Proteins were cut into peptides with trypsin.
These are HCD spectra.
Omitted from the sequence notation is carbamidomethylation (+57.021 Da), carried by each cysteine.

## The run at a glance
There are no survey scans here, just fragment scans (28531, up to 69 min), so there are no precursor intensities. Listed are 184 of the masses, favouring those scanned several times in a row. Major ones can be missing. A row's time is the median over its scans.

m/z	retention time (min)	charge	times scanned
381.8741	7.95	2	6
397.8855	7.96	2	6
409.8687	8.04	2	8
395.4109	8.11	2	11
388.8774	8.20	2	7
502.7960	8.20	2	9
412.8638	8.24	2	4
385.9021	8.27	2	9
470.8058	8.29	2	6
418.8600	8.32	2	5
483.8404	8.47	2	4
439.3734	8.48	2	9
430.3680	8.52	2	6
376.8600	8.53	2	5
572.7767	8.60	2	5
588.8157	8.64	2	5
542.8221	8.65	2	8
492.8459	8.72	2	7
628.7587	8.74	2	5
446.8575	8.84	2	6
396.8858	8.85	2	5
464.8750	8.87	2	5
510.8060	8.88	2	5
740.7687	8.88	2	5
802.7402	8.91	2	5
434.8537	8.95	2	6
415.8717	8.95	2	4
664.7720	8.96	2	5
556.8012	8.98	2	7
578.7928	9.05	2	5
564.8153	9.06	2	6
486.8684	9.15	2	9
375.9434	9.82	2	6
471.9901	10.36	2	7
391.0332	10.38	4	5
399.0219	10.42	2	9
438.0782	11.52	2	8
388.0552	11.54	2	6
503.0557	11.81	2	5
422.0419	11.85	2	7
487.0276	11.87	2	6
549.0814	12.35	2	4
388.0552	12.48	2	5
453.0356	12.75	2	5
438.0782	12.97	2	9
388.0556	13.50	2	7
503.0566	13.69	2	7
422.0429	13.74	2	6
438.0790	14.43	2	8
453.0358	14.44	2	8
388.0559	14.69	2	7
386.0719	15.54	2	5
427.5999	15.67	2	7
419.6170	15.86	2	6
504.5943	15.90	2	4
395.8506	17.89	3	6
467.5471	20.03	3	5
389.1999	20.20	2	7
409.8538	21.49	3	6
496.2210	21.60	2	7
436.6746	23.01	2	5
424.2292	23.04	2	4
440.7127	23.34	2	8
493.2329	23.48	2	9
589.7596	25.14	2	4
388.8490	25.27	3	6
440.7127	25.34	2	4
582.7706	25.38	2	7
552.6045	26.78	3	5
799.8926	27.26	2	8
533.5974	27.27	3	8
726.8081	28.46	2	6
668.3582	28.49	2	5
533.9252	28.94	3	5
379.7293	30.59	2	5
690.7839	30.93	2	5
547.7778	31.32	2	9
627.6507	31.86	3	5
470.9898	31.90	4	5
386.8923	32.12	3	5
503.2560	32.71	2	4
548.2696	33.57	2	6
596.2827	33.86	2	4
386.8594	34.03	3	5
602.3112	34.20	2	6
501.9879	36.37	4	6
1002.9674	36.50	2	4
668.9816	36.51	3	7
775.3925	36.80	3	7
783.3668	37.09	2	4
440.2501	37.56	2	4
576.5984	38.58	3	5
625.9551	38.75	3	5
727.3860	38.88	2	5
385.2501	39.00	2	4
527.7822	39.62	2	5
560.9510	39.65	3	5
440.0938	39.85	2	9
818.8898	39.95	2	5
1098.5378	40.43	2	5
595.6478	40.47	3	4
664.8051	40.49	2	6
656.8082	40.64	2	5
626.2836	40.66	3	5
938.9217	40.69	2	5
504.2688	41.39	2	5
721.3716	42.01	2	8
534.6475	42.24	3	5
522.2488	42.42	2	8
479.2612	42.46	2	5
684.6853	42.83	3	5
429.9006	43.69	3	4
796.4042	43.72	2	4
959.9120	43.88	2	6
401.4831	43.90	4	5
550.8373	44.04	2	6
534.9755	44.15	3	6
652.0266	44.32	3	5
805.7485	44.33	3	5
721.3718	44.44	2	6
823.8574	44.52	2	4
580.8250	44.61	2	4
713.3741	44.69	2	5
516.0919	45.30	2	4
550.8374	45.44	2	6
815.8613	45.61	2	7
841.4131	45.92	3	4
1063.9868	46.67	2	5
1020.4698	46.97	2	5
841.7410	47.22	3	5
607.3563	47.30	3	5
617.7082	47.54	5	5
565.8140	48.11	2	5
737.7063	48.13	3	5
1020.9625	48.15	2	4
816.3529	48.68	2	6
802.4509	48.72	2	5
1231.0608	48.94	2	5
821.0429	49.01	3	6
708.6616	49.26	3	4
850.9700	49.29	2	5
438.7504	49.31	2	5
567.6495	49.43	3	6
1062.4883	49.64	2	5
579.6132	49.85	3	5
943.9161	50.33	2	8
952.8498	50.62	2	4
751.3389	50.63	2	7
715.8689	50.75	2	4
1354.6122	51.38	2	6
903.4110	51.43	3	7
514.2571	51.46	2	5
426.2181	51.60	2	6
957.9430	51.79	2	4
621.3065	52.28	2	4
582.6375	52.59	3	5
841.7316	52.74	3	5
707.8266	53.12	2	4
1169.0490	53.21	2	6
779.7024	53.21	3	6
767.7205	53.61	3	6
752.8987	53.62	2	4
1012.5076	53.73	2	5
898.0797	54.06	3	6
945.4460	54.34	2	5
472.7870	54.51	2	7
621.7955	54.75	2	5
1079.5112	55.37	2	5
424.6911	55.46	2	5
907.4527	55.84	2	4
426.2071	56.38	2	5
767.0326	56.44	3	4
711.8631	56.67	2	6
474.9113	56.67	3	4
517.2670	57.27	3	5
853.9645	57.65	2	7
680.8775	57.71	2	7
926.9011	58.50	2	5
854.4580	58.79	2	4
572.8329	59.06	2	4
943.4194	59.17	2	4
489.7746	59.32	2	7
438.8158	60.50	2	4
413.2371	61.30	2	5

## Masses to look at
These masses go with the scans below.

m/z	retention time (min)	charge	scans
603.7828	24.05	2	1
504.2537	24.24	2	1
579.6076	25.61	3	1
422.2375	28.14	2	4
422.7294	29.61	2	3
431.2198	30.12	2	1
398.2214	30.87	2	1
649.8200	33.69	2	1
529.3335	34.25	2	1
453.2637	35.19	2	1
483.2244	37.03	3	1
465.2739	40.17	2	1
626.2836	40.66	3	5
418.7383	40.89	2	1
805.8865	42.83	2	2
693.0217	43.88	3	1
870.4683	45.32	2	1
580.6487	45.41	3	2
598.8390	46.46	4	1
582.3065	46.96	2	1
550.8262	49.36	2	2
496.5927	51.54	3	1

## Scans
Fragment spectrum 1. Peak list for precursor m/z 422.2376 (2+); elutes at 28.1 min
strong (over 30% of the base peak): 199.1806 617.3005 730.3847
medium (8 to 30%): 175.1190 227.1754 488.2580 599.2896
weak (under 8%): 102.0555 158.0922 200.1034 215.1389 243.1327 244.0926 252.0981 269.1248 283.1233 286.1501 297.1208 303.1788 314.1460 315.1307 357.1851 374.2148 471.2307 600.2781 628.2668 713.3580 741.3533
Peptide: ILENAQR
Match probability: 0.99
Other possibilities: none
Peak identities: imm. E = 102.0555; y_1-17 = 158.0922; y_1 = 175.1190; a_2 = 199.1806; internal AQ = 200.1034; internal LE-28 = 215.1389; b_2 = 227.1754; internal LE = 243.1327; internal EN = 244.0926; y_2-17 = 286.1501; internal ENA-18 = 297.1208; y_2 = 303.1788; internal NAQ = 314.1460; internal ENA = 315.1307; y_3-17 = 357.1851; y_3 = 374.2148; y_4-17 = 471.2307; y_4 = 488.2580; y_5-18 = 599.2896; y_5-17 = 600.2781; y_5 = 617.3005; y_6-17 = 713.3580; y_6 = 730.3847

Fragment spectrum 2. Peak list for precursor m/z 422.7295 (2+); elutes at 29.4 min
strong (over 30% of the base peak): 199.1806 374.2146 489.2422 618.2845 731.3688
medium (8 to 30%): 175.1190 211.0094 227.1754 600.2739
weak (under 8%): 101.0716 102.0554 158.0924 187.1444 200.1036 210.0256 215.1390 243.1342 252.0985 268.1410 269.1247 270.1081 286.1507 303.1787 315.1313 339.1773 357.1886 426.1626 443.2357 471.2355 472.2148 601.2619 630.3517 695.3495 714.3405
Compared with scan 1, the neutral mass is about 0.98 Da heavier. Shared peaks include that scan's b_2, y_1, y_2 and y_3. Shifted by that mass: scan 1's y_4 to 489.2422, y_5 to 618.2845, y_6 to 731.3688.
Peptide: ILEN(+0.98)AQR
Match probability: 0.99
Other possibilities: none
Peak identities: imm. Q = 101.0716; imm. E = 102.0554; y_1-17 = 158.0924; y_1 = 175.1190; a_2 = 199.1806; internal AQ = 200.1036; internal LE-28 = 215.1390; b_2 = 227.1754; internal LE = 243.1342; y_2-17 = 286.1507; y_2 = 303.1787; internal N(+0.98)AQ = 315.1313; y_3-17 = 357.1886; y_3 = 374.2146; y_4-17 = 472.2148; y_4 = 489.2422; y_5-18 = 600.2739; y_5-17 = 601.2619; y_5 = 618.2845; y_6-17 = 714.3405; y_6 = 731.3688

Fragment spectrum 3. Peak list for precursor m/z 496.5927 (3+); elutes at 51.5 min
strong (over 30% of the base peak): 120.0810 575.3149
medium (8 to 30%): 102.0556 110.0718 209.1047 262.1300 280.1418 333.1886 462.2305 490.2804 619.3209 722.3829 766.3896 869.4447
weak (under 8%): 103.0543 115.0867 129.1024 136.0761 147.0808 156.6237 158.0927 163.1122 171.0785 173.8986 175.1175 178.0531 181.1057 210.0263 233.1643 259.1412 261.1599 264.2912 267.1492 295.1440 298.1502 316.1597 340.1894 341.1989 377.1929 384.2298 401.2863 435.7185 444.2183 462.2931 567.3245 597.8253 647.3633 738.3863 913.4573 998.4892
Peptide: HAAPIEFFLEGTR
Match probability: 0.99
Other possibilities: none
Peak identities: imm. E = 102.0556; imm. H = 110.0718; imm. F = 120.0810; y_1-17 = 158.0927; y_1 = 175.1175; a_2 = 181.1057; b_2 = 209.1047; internal FL-28 = 233.1643; y_2-17 = 259.1412; internal FL = 261.1599; b_3-18 = 262.1300; internal FF-28 = 267.1492; b_3 = 280.1418; internal FF = 295.1440; y_3-17 = 316.1597; y_3 = 333.1886; internal PIE = 340.1894; b_4 = 377.1929; y_4-18 = 444.2183; y_4 = 462.2305; b_5 = 490.2804; y_5 = 575.3149; b_6 = 619.3209; y_6 = 722.3829; b_7 = 766.3896; y_7 = 869.4447; b_8 = 913.4573; y_8 = 998.4892

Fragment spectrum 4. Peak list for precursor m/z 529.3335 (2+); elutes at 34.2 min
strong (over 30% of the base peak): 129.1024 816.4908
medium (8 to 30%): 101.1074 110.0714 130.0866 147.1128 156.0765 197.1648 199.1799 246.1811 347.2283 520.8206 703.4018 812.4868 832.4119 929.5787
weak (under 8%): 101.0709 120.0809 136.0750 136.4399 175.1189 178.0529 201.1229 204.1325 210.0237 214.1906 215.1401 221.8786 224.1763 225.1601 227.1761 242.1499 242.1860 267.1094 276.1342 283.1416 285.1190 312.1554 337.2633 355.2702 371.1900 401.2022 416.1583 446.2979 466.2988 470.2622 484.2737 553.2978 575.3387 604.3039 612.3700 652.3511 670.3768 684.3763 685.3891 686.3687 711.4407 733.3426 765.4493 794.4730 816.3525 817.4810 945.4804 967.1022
Peptide: KLLQEVTVK
Match probability: 0.99
Other possibilities: none
Peak identities: imm. Q = 101.0709; a_1 = 101.1074; y_1-18 = 129.1024; y_1-17 = 130.0866; y_1 = 147.1128; internal LL-28 = 199.1799; internal VT = 201.1229; a_2 = 214.1906; y_4-17(2+) = 215.1401; b_2-18 = 224.1763; b_2-17 = 225.1601; internal LL = 227.1761; internal LQ = 242.1499; b_2 = 242.1860; y_2 = 246.1811; b_3-18 = 337.2633; y_3 = 347.2283; b_3 = 355.2702; internal LQE = 371.1900; y_4 = 446.2979; b_4-17 = 466.2988; internal LQEV = 470.2622; internal LLQE = 484.2737; prec-17(2+) = 520.8206; y_5 = 575.3387; b_5 = 612.3700; y_6-18 = 685.3891; y_6-17 = 686.3687; y_6 = 703.4018; b_6 = 711.4407; b_7-18 = 794.4730; b_7 = 812.4868

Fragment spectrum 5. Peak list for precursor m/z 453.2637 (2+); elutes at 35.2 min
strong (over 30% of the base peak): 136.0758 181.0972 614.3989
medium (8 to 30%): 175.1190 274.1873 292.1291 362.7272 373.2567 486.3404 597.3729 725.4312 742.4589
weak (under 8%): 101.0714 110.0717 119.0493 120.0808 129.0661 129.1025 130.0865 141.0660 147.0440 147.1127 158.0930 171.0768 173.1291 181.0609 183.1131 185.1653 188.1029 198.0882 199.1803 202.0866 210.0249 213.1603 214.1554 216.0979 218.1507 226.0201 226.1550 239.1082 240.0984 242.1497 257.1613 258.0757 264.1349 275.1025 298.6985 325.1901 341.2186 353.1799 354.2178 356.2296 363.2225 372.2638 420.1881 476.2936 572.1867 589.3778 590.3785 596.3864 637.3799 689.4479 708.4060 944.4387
Peptide: YQQLVVR
Match probability: 0.99
Other possibilities: none
Peak identities: imm. Q = 101.0714; imm. Y = 136.0758; y_1-17 = 158.0930; y_1 = 175.1190; internal LV-28 = 185.1653; internal LV = 213.1603; internal QL-28 = 214.1554; internal QL = 242.1497; y_2-17 = 257.1613; a_2 = 264.1349; y_2 = 274.1873; b_2-17 = 275.1025; b_2 = 292.1291; internal QLV = 341.2186; y_3-17 = 356.2296; y_6-17(2+) = 363.2225; y_3 = 373.2567; b_3 = 420.1881; y_4 = 486.3404; y_5-17 = 597.3729; y_5 = 614.3989; y_6-17 = 725.4312; y_6 = 742.4589

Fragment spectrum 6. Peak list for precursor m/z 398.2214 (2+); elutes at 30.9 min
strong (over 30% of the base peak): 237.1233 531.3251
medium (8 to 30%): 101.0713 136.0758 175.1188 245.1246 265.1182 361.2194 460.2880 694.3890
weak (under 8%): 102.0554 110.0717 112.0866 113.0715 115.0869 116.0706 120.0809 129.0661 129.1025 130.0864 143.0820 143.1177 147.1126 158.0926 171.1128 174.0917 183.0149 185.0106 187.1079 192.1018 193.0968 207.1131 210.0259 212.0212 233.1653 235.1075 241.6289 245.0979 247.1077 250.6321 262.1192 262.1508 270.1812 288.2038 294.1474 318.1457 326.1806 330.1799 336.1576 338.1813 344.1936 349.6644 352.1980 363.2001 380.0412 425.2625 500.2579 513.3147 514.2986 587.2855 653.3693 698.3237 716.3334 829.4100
Peptide: TYAVVSR
Match probability: 0.99
Other possibilities: none
Peak identities: imm. R-17 = 112.0866; imm. Y = 136.0758; internal AV-28 = 143.1177; y_1-17 = 158.0926; internal AV = 171.1128; y_1 = 175.1188; internal VS = 187.1079; internal YA-28 = 207.1131; internal YA = 235.1075; a_2 = 237.1233; y_2-17 = 245.1246; b_2-18 = 247.1077; y_2 = 262.1508; b_2 = 265.1182; internal AVV = 270.1812; b_3-18 = 318.1457; b_3 = 336.1576; y_3-17 = 344.1936; y_3 = 361.2194; y_4 = 460.2880; y_5-18 = 513.3147; y_5-17 = 514.2986; y_5 = 531.3251; y_6 = 694.3890

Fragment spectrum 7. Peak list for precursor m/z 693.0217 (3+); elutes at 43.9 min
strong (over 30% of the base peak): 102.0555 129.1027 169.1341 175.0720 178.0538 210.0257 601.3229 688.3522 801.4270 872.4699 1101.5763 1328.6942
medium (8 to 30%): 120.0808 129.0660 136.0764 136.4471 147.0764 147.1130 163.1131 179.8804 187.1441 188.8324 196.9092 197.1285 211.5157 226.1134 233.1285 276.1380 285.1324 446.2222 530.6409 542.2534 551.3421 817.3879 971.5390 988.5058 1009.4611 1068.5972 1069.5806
Peptide: SSEGIM(+15.99)KPYPVALSPDLEK
Match probability: 0.99
Other possibilities: none
Peak identities: imm. E = 102.0555; y_1-18 = 129.1027; imm. Y = 136.0764; a_2 = 147.0764; y_1 = 147.1130; internal PV-28 = 169.1341; b_2 = 175.0720; internal PV = 197.1285; internal M(+15.99)K = 276.1380; y_5 = 601.3229; y_6 = 688.3522; y_7 = 801.4270; y_8 = 872.4699; y_9 = 971.5390; b_9 = 1009.4611; y_10 = 1068.5972; y_12 = 1328.6942

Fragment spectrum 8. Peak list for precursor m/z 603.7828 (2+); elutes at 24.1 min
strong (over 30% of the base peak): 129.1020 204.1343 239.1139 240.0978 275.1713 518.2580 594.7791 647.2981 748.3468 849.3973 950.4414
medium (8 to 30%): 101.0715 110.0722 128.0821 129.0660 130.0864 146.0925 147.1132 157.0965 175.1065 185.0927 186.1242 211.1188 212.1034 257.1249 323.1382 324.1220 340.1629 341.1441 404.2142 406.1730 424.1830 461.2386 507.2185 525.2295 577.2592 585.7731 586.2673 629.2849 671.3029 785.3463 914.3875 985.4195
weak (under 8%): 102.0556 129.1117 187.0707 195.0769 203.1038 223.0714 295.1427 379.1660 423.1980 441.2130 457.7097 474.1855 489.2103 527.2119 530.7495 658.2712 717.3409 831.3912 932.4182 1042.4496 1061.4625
Peptide: QQTTTEGGEAGK
Match probability: 0.99
Other possibilities: none
Peak identities: a_1 = 101.0715; imm. E = 102.0556; internal AG = 129.0660; y_1-18 = 129.1020; y_1-17 = 130.0864; y_1 = 147.1132; internal TT-28 = 175.1065; internal TT-18 = 185.0927; y_2-18 = 186.1242; internal EG = 187.0707; internal TT = 203.1038; y_2 = 204.1343; b_2-18 = 239.1139; b_2-17 = 240.0978; b_2 = 257.1249; y_3 = 275.1713; b_3-18 = 340.1629; b_3-17 = 341.1441; y_4 = 404.2142; b_4-18 = 441.2130; y_5 = 461.2386; y_6 = 518.2580; y_11-18(2+) = 530.7495; prec-18(2+) = 594.7791; y_7-18 = 629.2849; y_7 = 647.2981; b_6-18 = 671.3029; y_8 = 748.3468; b_8-18 = 785.3463; y_9-18 = 831.3912; y_9 = 849.3973; b_9-18 = 914.3875; y_10 = 950.4414; b_10-18 = 985.4195; b_11-18 = 1042.4496

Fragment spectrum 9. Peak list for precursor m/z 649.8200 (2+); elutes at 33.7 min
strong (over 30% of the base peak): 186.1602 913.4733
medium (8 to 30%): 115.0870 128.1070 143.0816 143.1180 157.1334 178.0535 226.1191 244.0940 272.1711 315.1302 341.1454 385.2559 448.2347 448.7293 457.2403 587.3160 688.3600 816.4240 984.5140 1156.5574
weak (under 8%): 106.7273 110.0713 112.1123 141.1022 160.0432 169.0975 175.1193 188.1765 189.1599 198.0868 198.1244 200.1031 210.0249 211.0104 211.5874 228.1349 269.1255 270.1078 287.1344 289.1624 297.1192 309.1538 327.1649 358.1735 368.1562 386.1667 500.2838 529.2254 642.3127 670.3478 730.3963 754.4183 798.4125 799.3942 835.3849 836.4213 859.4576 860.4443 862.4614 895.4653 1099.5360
Peptide: AAGDAPQTSDIPR
Match probability: 0.99
Other possibilities: none
Peak identities: a_2 = 115.0870; internal AP-28 = 141.1022; b_2 = 143.0816; internal AP = 169.0975; y_1 = 175.1193; internal PQ-28 = 198.1244; b_3 = 200.1031; internal PQ = 226.1191; internal AGD = 244.0940; y_2 = 272.1711; a_4 = 287.1344; b_4-18 = 297.1192; internal PQT-18 = 309.1538; b_4 = 315.1302; internal PQT = 327.1649; internal GDAP = 341.1454; a_5 = 358.1735; b_5-18 = 368.1562; y_3 = 385.2559; b_5 = 386.1667; y_8-18(2+) = 448.2347; y_8-17(2+) = 448.7293; y_8(2+) = 457.2403; y_4 = 500.2838; internal PQTSD = 529.2254; y_5 = 587.3160; internal PQTSDI = 642.3127; y_6-18 = 670.3478; y_6 = 688.3600; y_7-18 = 798.4125; y_7-17 = 799.3942; y_7 = 816.4240; y_8-18 = 895.4653; y_8 = 913.4733; y_9 = 984.5140; y_10 = 1099.5360; y_11 = 1156.5574

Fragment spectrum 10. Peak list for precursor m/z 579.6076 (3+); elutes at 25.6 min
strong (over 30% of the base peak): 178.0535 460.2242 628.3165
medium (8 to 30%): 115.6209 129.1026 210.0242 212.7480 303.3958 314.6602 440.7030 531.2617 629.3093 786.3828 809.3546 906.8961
Peptide: GGSEHAAAQAASAPAGGGGGR
Match probability: 0.90
Other possibilities: none
Peak identities: y_8(2+) = 314.6602; b_10(2+) = 440.7030; y_6 = 460.2242; y_7 = 531.2617; y_8 = 628.3165; y_10 = 786.3828; b_9 = 809.3546

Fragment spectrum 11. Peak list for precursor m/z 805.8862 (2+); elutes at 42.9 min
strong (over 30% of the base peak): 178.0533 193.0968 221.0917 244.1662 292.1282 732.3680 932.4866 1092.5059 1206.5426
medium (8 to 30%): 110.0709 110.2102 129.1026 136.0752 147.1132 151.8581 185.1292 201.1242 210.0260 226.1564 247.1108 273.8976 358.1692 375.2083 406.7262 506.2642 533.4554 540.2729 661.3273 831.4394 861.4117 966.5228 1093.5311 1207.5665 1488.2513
Peptide: GYALNCTVASQAMPK
Match probability: 0.99
Other possibilities: none
Peak identities: y_1-18 = 129.1026; imm. Y = 136.0752; y_1 = 147.1132; internal AL = 185.1292; a_2 = 193.0968; internal TV = 201.1242; b_2 = 221.0917; y_2-18 = 226.1564; y_2 = 244.1662; b_3 = 292.1282; y_7-17(2+) = 358.1692; y_3 = 375.2083; y_6 = 661.3273; y_7 = 732.3680; y_8 = 831.4394; y_9 = 932.4866; y_10 = 1092.5059; y_11 = 1206.5426

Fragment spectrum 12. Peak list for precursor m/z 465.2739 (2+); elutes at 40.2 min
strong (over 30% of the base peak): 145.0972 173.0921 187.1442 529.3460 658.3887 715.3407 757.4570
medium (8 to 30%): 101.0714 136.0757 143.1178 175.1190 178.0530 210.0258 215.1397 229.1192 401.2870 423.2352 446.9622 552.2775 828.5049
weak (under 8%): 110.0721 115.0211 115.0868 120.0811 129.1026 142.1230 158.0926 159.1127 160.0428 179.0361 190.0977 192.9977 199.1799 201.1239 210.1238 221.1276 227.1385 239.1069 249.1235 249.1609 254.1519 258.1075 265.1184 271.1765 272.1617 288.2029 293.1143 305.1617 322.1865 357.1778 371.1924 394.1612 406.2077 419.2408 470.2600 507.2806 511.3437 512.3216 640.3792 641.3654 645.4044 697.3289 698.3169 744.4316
Peptide: TAVEQILR
Match probability: 0.99
Other possibilities: none
Peak identities: imm. Q = 101.0714; a_2 = 145.0972; y_1-17 = 158.0926; b_2 = 173.0921; y_1 = 175.1190; internal VE-28 = 201.1239; internal VE = 229.1192; b_3-18 = 254.1519; internal EQ = 258.1075; y_2-17 = 271.1765; b_3 = 272.1617; y_2 = 288.2029; internal VEQ = 357.1778; internal EQI = 371.1924; y_3 = 401.2870; internal VEQI = 470.2600; y_4-17 = 512.3216; y_4 = 529.3460; y_5-18 = 640.3792; y_5-17 = 641.3654; y_5 = 658.3887; y_6 = 757.4570

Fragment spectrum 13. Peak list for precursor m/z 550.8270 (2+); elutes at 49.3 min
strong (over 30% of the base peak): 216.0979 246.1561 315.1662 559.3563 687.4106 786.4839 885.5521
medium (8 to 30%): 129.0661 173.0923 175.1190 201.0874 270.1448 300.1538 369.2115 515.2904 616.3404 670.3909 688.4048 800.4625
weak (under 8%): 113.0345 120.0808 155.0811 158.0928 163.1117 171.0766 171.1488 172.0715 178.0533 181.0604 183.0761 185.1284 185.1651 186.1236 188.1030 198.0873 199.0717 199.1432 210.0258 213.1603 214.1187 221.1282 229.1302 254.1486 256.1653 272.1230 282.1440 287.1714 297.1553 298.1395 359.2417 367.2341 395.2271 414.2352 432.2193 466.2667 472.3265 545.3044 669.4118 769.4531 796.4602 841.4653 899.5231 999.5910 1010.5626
Peptide: TNVVQSLLAR
Match probability: 0.99
Other possibilities: none
Peak identities: y_1-17 = 158.0928; internal VV-28 = 171.1488; y_1 = 175.1190; internal LA = 185.1284; internal NV-28 = 186.1236; a_2 = 188.1030; b_2-18 = 198.0873; b_2-17 = 199.0717; internal VV = 199.1432; internal NV = 214.1187; b_2 = 216.0979; y_2-17 = 229.1302; y_2 = 246.1561; a_3 = 287.1714; b_3-18 = 297.1553; b_3-17 = 298.1395; b_3 = 315.1662; y_3 = 359.2417; b_4 = 414.2352; y_4 = 472.3265; y_5 = 559.3563; y_6-17 = 670.3909; y_6 = 687.4106; y_7-17 = 769.4531; y_7 = 786.4839; y_8 = 885.5521; y_9 = 999.5910
Probable co-eluting peptide: EAVLAALADAR, 2+, precursor 550.31. Ions: b_2 = 201.0874; b_3 = 300.1538; y_4 = 432.2193; y_5 = 545.3044; y_6 = 616.3404; y_8 = 800.4625

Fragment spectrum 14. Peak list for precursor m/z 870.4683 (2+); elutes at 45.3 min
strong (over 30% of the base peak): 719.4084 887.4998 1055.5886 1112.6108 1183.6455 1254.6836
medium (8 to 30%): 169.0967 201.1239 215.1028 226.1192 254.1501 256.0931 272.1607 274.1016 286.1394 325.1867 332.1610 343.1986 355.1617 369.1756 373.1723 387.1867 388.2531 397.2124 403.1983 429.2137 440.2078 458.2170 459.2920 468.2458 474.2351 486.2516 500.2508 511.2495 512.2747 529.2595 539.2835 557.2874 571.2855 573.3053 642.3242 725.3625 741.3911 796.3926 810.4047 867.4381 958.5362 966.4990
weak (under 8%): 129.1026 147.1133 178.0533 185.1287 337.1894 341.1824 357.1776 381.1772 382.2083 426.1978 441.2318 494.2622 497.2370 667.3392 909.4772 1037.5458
Peptide: VDASLAAGPAPAPYAAAVK
Match probability: 0.99
Other possibilities: none
Peak identities: y_1-18 = 129.1026; y_1 = 147.1133; internal PA = 169.0967; internal LA = 185.1287; internal SL = 201.1239; b_2 = 215.1028; internal AGP = 226.1192; internal ASL-18 = 254.1501; internal DAS-18 = 256.0931; internal ASL = 272.1607; internal DAS = 274.1016; b_3 = 286.1394; internal APY = 332.1610; internal PAPA = 337.1894; internal ASLA = 343.1986; b_4-18 = 355.1617; b_4 = 373.1723; internal DASL = 387.1867; y_4 = 388.2531; internal APYA = 403.1983; internal PAPY = 429.2137; y_5 = 459.2920; b_5-18 = 468.2458; internal PYAAA = 474.2351; b_5 = 486.2516; internal PAPYA = 500.2508; b_6-18 = 539.2835; b_6 = 557.2874; internal PAPYAA = 571.2855; internal PYAAAV = 573.3053; b_8-18 = 667.3392; y_7 = 719.4084; y_9 = 887.4998; y_10 = 958.5362; y_11 = 1055.5886; y_12 = 1112.6108; y_13 = 1183.6455; y_14 = 1254.6836

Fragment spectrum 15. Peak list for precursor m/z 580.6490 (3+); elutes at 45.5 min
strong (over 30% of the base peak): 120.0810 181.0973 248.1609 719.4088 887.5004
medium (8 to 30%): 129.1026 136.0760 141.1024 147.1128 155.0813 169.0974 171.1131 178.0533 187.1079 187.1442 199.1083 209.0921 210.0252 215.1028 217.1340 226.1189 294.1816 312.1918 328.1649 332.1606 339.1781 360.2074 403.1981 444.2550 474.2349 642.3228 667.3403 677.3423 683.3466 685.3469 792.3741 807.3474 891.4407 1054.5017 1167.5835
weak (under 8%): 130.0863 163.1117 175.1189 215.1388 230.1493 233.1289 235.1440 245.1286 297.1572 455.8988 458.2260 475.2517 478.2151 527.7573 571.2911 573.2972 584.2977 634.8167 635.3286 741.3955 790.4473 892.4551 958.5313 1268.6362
The same neutral mass as scan 14, in a different charge state and at about the same time. Recurring here: that scan's b_2, y_1, y_7, y_9 and y_10.
Peptide: VDASLAAGPAPAPYAAAVK
Match probability: 0.90
Other possibilities: none
Peak identities: y_1-18 = 129.1026; y_1-17 = 130.0863; imm. Y = 136.0760; y_1 = 147.1128; a_2 = 187.1079; b_2 = 215.1028; internal AGP = 226.1189; y_5(2+) = 230.1493; internal AAGP = 297.1572; internal APY = 332.1606; y_7(2+) = 360.2074; internal APYA = 403.1981; y_9(2+) = 444.2550; internal PYAAA = 474.2349; internal PAPYAA = 571.2911; b_8-18 = 667.3403; b_8 = 685.3469; y_7 = 719.4088; y_8 = 790.4473; y_9 = 887.5004; y_10 = 958.5313

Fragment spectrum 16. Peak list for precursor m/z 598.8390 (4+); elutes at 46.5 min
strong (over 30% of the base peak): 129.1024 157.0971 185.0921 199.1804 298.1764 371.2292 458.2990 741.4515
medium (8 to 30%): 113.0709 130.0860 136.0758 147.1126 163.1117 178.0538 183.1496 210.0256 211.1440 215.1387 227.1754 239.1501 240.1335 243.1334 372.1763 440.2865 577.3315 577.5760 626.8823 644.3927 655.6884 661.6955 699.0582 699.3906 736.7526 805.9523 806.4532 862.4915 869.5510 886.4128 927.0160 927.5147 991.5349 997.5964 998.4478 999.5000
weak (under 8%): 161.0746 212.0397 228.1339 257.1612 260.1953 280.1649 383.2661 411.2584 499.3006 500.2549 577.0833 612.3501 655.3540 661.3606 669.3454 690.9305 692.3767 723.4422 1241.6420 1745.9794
Peptide: SPLIEELDDKGVVQKPSVPTLK
Match probability: 0.99
Other possibilities: none
Peak identities: y_1-18 = 129.1024; y_1-17 = 130.0860; y_1 = 147.1126; a_2 = 157.0971; internal PL-28 = 183.1496; b_2 = 185.0921; internal LI-28 = 199.1804; internal PL = 211.1440; internal TL = 215.1387; internal LI = 227.1754; internal VQ = 228.1339; internal IE = 243.1334; internal QK = 257.1612; y_2 = 260.1953; b_3-18 = 280.1649; b_3 = 298.1764; y_7(2+) = 371.2292; internal IEE = 372.1763; a_4 = 383.2661; b_4 = 411.2584; y_4-18 = 440.2865; y_4 = 458.2990; y_9(2+) = 499.3006; y_21(4+) = 577.0833; y_21(4+) M+1 = 577.3315; y_12(2+) = 626.8823; y_6 = 644.3927; y_18(3+) = 661.3606; y_18(3+) M+1 = 661.6955; b_6 = 669.3454; y_13(2+) = 690.9305; y_19(3+) = 699.0582; y_19(3+) M+1 = 699.3906; y_7-18 = 723.4422; y_20(3+) = 736.7526; y_7 = 741.4515; y_15(2+) = 805.9523; y_15(2+) M+1 = 806.4532; y_16(2+) = 862.4915; y_8 = 869.5510; y_17(2+) = 927.0160; y_17(2+) M+1 = 927.5147; y_18(2+) = 991.5349; y_9 = 997.5964

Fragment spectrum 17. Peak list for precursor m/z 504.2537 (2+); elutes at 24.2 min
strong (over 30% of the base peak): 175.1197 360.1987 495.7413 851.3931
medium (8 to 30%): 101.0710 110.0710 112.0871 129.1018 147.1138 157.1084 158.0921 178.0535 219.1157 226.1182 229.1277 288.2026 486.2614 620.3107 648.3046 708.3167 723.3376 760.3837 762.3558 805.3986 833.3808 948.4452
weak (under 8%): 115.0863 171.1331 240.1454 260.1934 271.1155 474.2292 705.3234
Peptide: RQYAEGGAR
Match probability: 0.99
Other possibilities: none
Peak identities: imm. Q = 101.0710; imm. R-17 = 112.0871; y_1-18 = 157.1084; y_1-17 = 158.0921; y_1 = 175.1197; y_2-17 = 229.1277; y_4 = 360.1987; prec-17(2+) = 495.7413; a_5 = 620.3107; b_5 = 648.3046; b_6 = 705.3234; y_7 = 723.3376; b_7 = 762.3558; b_8 = 833.3808; y_8 = 851.3931

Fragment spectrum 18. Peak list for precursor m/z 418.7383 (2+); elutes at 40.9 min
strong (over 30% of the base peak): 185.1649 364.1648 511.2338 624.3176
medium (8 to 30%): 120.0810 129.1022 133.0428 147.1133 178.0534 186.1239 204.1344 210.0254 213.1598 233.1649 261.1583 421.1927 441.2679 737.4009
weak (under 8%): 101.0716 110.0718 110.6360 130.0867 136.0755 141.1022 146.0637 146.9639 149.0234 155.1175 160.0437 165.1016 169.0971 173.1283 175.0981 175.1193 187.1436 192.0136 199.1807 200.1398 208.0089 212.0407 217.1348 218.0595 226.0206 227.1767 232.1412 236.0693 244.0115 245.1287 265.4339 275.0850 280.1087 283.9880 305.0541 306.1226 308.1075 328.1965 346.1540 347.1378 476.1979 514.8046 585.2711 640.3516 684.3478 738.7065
Peptide: VIIFCGK
Match probability: 0.99
Other possibilities: none
Peak identities: imm. F = 120.0810; y_1-18 = 129.1022; y_1-17 = 130.0867; imm. C(cam) = 133.0428; y_1 = 147.1133; a_2 = 185.1649; y_2-18 = 186.1239; internal II-28 = 199.1807; y_2 = 204.1344; b_2 = 213.1598; internal CG = 218.0595; internal II = 227.1767; internal IF-28 = 233.1649; internal IF = 261.1583; internal FC = 308.1075; y_3-18 = 346.1540; y_3-17 = 347.1378; y_3 = 364.1648; internal IFC = 421.1927; y_4 = 511.2338; y_5 = 624.3176; y_6 = 737.4009

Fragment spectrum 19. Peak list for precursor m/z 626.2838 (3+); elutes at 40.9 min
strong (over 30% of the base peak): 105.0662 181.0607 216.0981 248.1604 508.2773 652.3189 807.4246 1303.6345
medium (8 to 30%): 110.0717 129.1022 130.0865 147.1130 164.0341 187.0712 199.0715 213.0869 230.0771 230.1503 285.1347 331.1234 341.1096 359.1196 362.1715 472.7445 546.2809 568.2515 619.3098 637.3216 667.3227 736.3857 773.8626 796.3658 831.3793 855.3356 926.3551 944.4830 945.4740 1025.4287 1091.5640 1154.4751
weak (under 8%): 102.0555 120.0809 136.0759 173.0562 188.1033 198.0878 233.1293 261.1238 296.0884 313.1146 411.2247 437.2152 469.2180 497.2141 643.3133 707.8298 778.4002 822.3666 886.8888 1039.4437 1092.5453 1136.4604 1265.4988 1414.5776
Peptide: no confident match

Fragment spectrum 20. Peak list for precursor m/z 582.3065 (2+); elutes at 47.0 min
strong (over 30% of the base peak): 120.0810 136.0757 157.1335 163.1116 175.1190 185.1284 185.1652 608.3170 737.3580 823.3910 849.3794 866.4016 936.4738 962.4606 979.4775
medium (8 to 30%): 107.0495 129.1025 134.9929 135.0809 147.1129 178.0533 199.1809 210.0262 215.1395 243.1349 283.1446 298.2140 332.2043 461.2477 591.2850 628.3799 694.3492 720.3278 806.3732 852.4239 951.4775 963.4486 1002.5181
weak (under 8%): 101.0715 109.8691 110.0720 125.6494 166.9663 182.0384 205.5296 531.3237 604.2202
Peptide: ALLEEFER(+0.98)R
Match probability: 0.85
Other possibilities: none
Peak identities: imm. F = 120.0810; a_2 = 157.1335; y_1 = 175.1190; b_2 = 185.1284; internal LE-28 = 215.1395; internal LE = 243.1349; b_3 = 298.2140; y_2 = 332.2043; y_3 = 461.2477; y_4-17 = 591.2850; y_4 = 608.3170; y_5-17 = 720.3278; y_5 = 737.3580; y_6-17 = 849.3794; y_6 = 866.4016; y_7-17 = 962.4606; y_7 = 979.4775

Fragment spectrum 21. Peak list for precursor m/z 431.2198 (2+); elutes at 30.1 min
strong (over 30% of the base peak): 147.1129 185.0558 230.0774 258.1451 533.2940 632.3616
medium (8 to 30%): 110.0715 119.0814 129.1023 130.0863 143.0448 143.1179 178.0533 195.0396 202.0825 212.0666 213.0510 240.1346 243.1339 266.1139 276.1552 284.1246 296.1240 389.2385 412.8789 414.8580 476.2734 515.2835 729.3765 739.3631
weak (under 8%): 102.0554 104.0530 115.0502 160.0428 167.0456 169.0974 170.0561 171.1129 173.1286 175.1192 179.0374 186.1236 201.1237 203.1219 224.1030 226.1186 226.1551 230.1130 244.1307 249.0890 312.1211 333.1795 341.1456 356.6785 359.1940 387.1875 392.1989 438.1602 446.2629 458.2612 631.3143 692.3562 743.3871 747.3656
Peptide: DNVGSLEK
Match probability: 0.99
Other possibilities: none
Peak identities: imm. E = 102.0554; y_1-18 = 129.1023; y_1-17 = 130.0863; y_1 = 147.1129; internal SL-28 = 173.1286; internal SL = 201.1237; a_2 = 202.0825; b_2-18 = 212.0666; b_2-17 = 213.0510; internal VGS-18 = 226.1186; b_2 = 230.0774; internal LE = 243.1339; internal VGS = 244.1307; y_2-18 = 258.1451; y_2 = 276.1552; b_3-17 = 312.1211; internal GSLE = 387.1875; y_3 = 389.2385; y_4-18 = 458.2612; y_4 = 476.2734; y_5-18 = 515.2835; y_5 = 533.2940; y_6 = 632.3616; y_7-17 = 729.3765

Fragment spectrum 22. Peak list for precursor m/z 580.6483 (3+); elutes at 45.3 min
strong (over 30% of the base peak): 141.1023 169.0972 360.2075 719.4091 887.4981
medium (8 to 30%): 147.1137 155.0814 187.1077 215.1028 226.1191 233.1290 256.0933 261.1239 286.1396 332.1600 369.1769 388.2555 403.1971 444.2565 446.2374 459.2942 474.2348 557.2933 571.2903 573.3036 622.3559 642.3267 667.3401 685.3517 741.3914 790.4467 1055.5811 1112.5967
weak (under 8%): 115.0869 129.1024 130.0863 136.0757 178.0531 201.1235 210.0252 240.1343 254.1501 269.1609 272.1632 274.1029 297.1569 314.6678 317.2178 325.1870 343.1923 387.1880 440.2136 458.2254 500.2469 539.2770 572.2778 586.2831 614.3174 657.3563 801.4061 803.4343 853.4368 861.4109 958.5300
Same neutral mass as scan 14, at another charge and at about the same time. The peaks in common include scan 14's b_6, y_1, y_4, y_5, y_7, y_9, y_10 and y_11.
Peptide: VDASLAAGPAPAPYAAAVK
Match probability: 0.99
Other possibilities: none
Peak identities: y_1-18 = 129.1024; y_1-17 = 130.0863; imm. Y = 136.0757; internal PA-28 = 141.1023; y_1 = 147.1137; internal GP = 155.0814; internal PA = 169.0972; a_2 = 187.1077; internal SL = 201.1235; b_2 = 215.1028; internal AGP = 226.1191; internal PY-28 = 233.1290; internal APA = 240.1343; internal DAS-18 = 256.0933; internal PY = 261.1239; internal DAS = 274.1029; b_3 = 286.1396; internal AAGP = 297.1569; y_3 = 317.2178; internal APY = 332.1600; y_7(2+) = 360.2075; internal DASL = 387.1880; y_4 = 388.2555; internal APYA = 403.1971; y_9(2+) = 444.2565; y_5 = 459.2942; internal PYAAA = 474.2348; internal PAPYA = 500.2469; b_6-18 = 539.2770; b_6 = 557.2933; internal PAPYAA = 571.2903; internal PYAAAV = 573.3036; y_6 = 622.3559; a_8 = 657.3563; b_8-18 = 667.3401; b_8 = 685.3517; y_7 = 719.4091; y_8 = 790.4467; b_10 = 853.4368; y_9 = 887.4981; y_10 = 958.5300; y_11 = 1055.5811

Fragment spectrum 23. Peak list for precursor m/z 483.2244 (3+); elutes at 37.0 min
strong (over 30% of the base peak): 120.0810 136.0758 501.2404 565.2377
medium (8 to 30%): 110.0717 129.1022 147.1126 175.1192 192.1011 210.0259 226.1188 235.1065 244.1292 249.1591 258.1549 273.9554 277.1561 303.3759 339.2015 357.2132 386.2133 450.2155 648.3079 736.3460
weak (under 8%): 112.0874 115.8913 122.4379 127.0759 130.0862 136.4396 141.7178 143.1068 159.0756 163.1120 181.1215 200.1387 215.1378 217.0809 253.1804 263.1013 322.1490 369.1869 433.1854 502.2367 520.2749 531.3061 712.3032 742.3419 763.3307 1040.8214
Peptide: DKIYTDFDQM(+15.99)R
Match probability: 0.95
Other possibilities: none
Peak identities: imm. R-17 = 112.0874; imm. F = 120.0810; imm. Y = 136.0758; y_1 = 175.1192; internal TD = 217.0809; b_2-18 = 226.1188; internal DF-28 = 235.1065; b_2 = 244.1292; internal IY-28 = 249.1591; y_2-64 = 258.1549; internal DF = 263.1013; internal IY = 277.1561; y_2 = 322.1490; b_3-18 = 339.2015; b_3 = 357.2132; y_3-64 = 386.2133; y_3-17 = 433.1854; y_3 = 450.2155; y_4-64 = 501.2404; b_4 = 520.2749; y_4 = 565.2377; y_5-64 = 648.3079; y_5 = 712.3032; b_6 = 736.3460; y_6-64 = 763.3307

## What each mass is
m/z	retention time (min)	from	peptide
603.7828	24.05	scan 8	QQTTTEGGEAGK
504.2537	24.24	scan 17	RQYAEGGAR
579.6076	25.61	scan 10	GGSEHAAAQAASAPAGGGGGR
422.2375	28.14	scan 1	ILENAQR
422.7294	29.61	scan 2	ILEN(+0.98)AQR
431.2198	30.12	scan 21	DNVGSLEK
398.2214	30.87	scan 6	TYAVVSR
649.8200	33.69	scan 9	AAGDAPQTSDIPR
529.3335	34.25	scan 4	KLLQEVTVK
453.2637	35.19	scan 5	YQQLVVR
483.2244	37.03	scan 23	DKIYTDFDQM(+15.99)R
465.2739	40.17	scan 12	TAVEQILR
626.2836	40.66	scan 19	no label
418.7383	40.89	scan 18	VIIFCGK
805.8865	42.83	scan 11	GYALNCTVASQAMPK
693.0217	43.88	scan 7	SSEGIM(+15.99)KPYPVALSPDLEK
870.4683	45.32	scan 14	VDASLAAGPAPAPYAAAVK
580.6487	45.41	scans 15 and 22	VDASLAAGPAPAPYAAAVK
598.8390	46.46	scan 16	SPLIEELDDKGVVQKPSVPTLK
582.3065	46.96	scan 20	ALLEEFER(+0.98)R
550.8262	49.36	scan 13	TNVVQSLLAR
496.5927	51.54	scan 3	HAAPIEFFLEGTR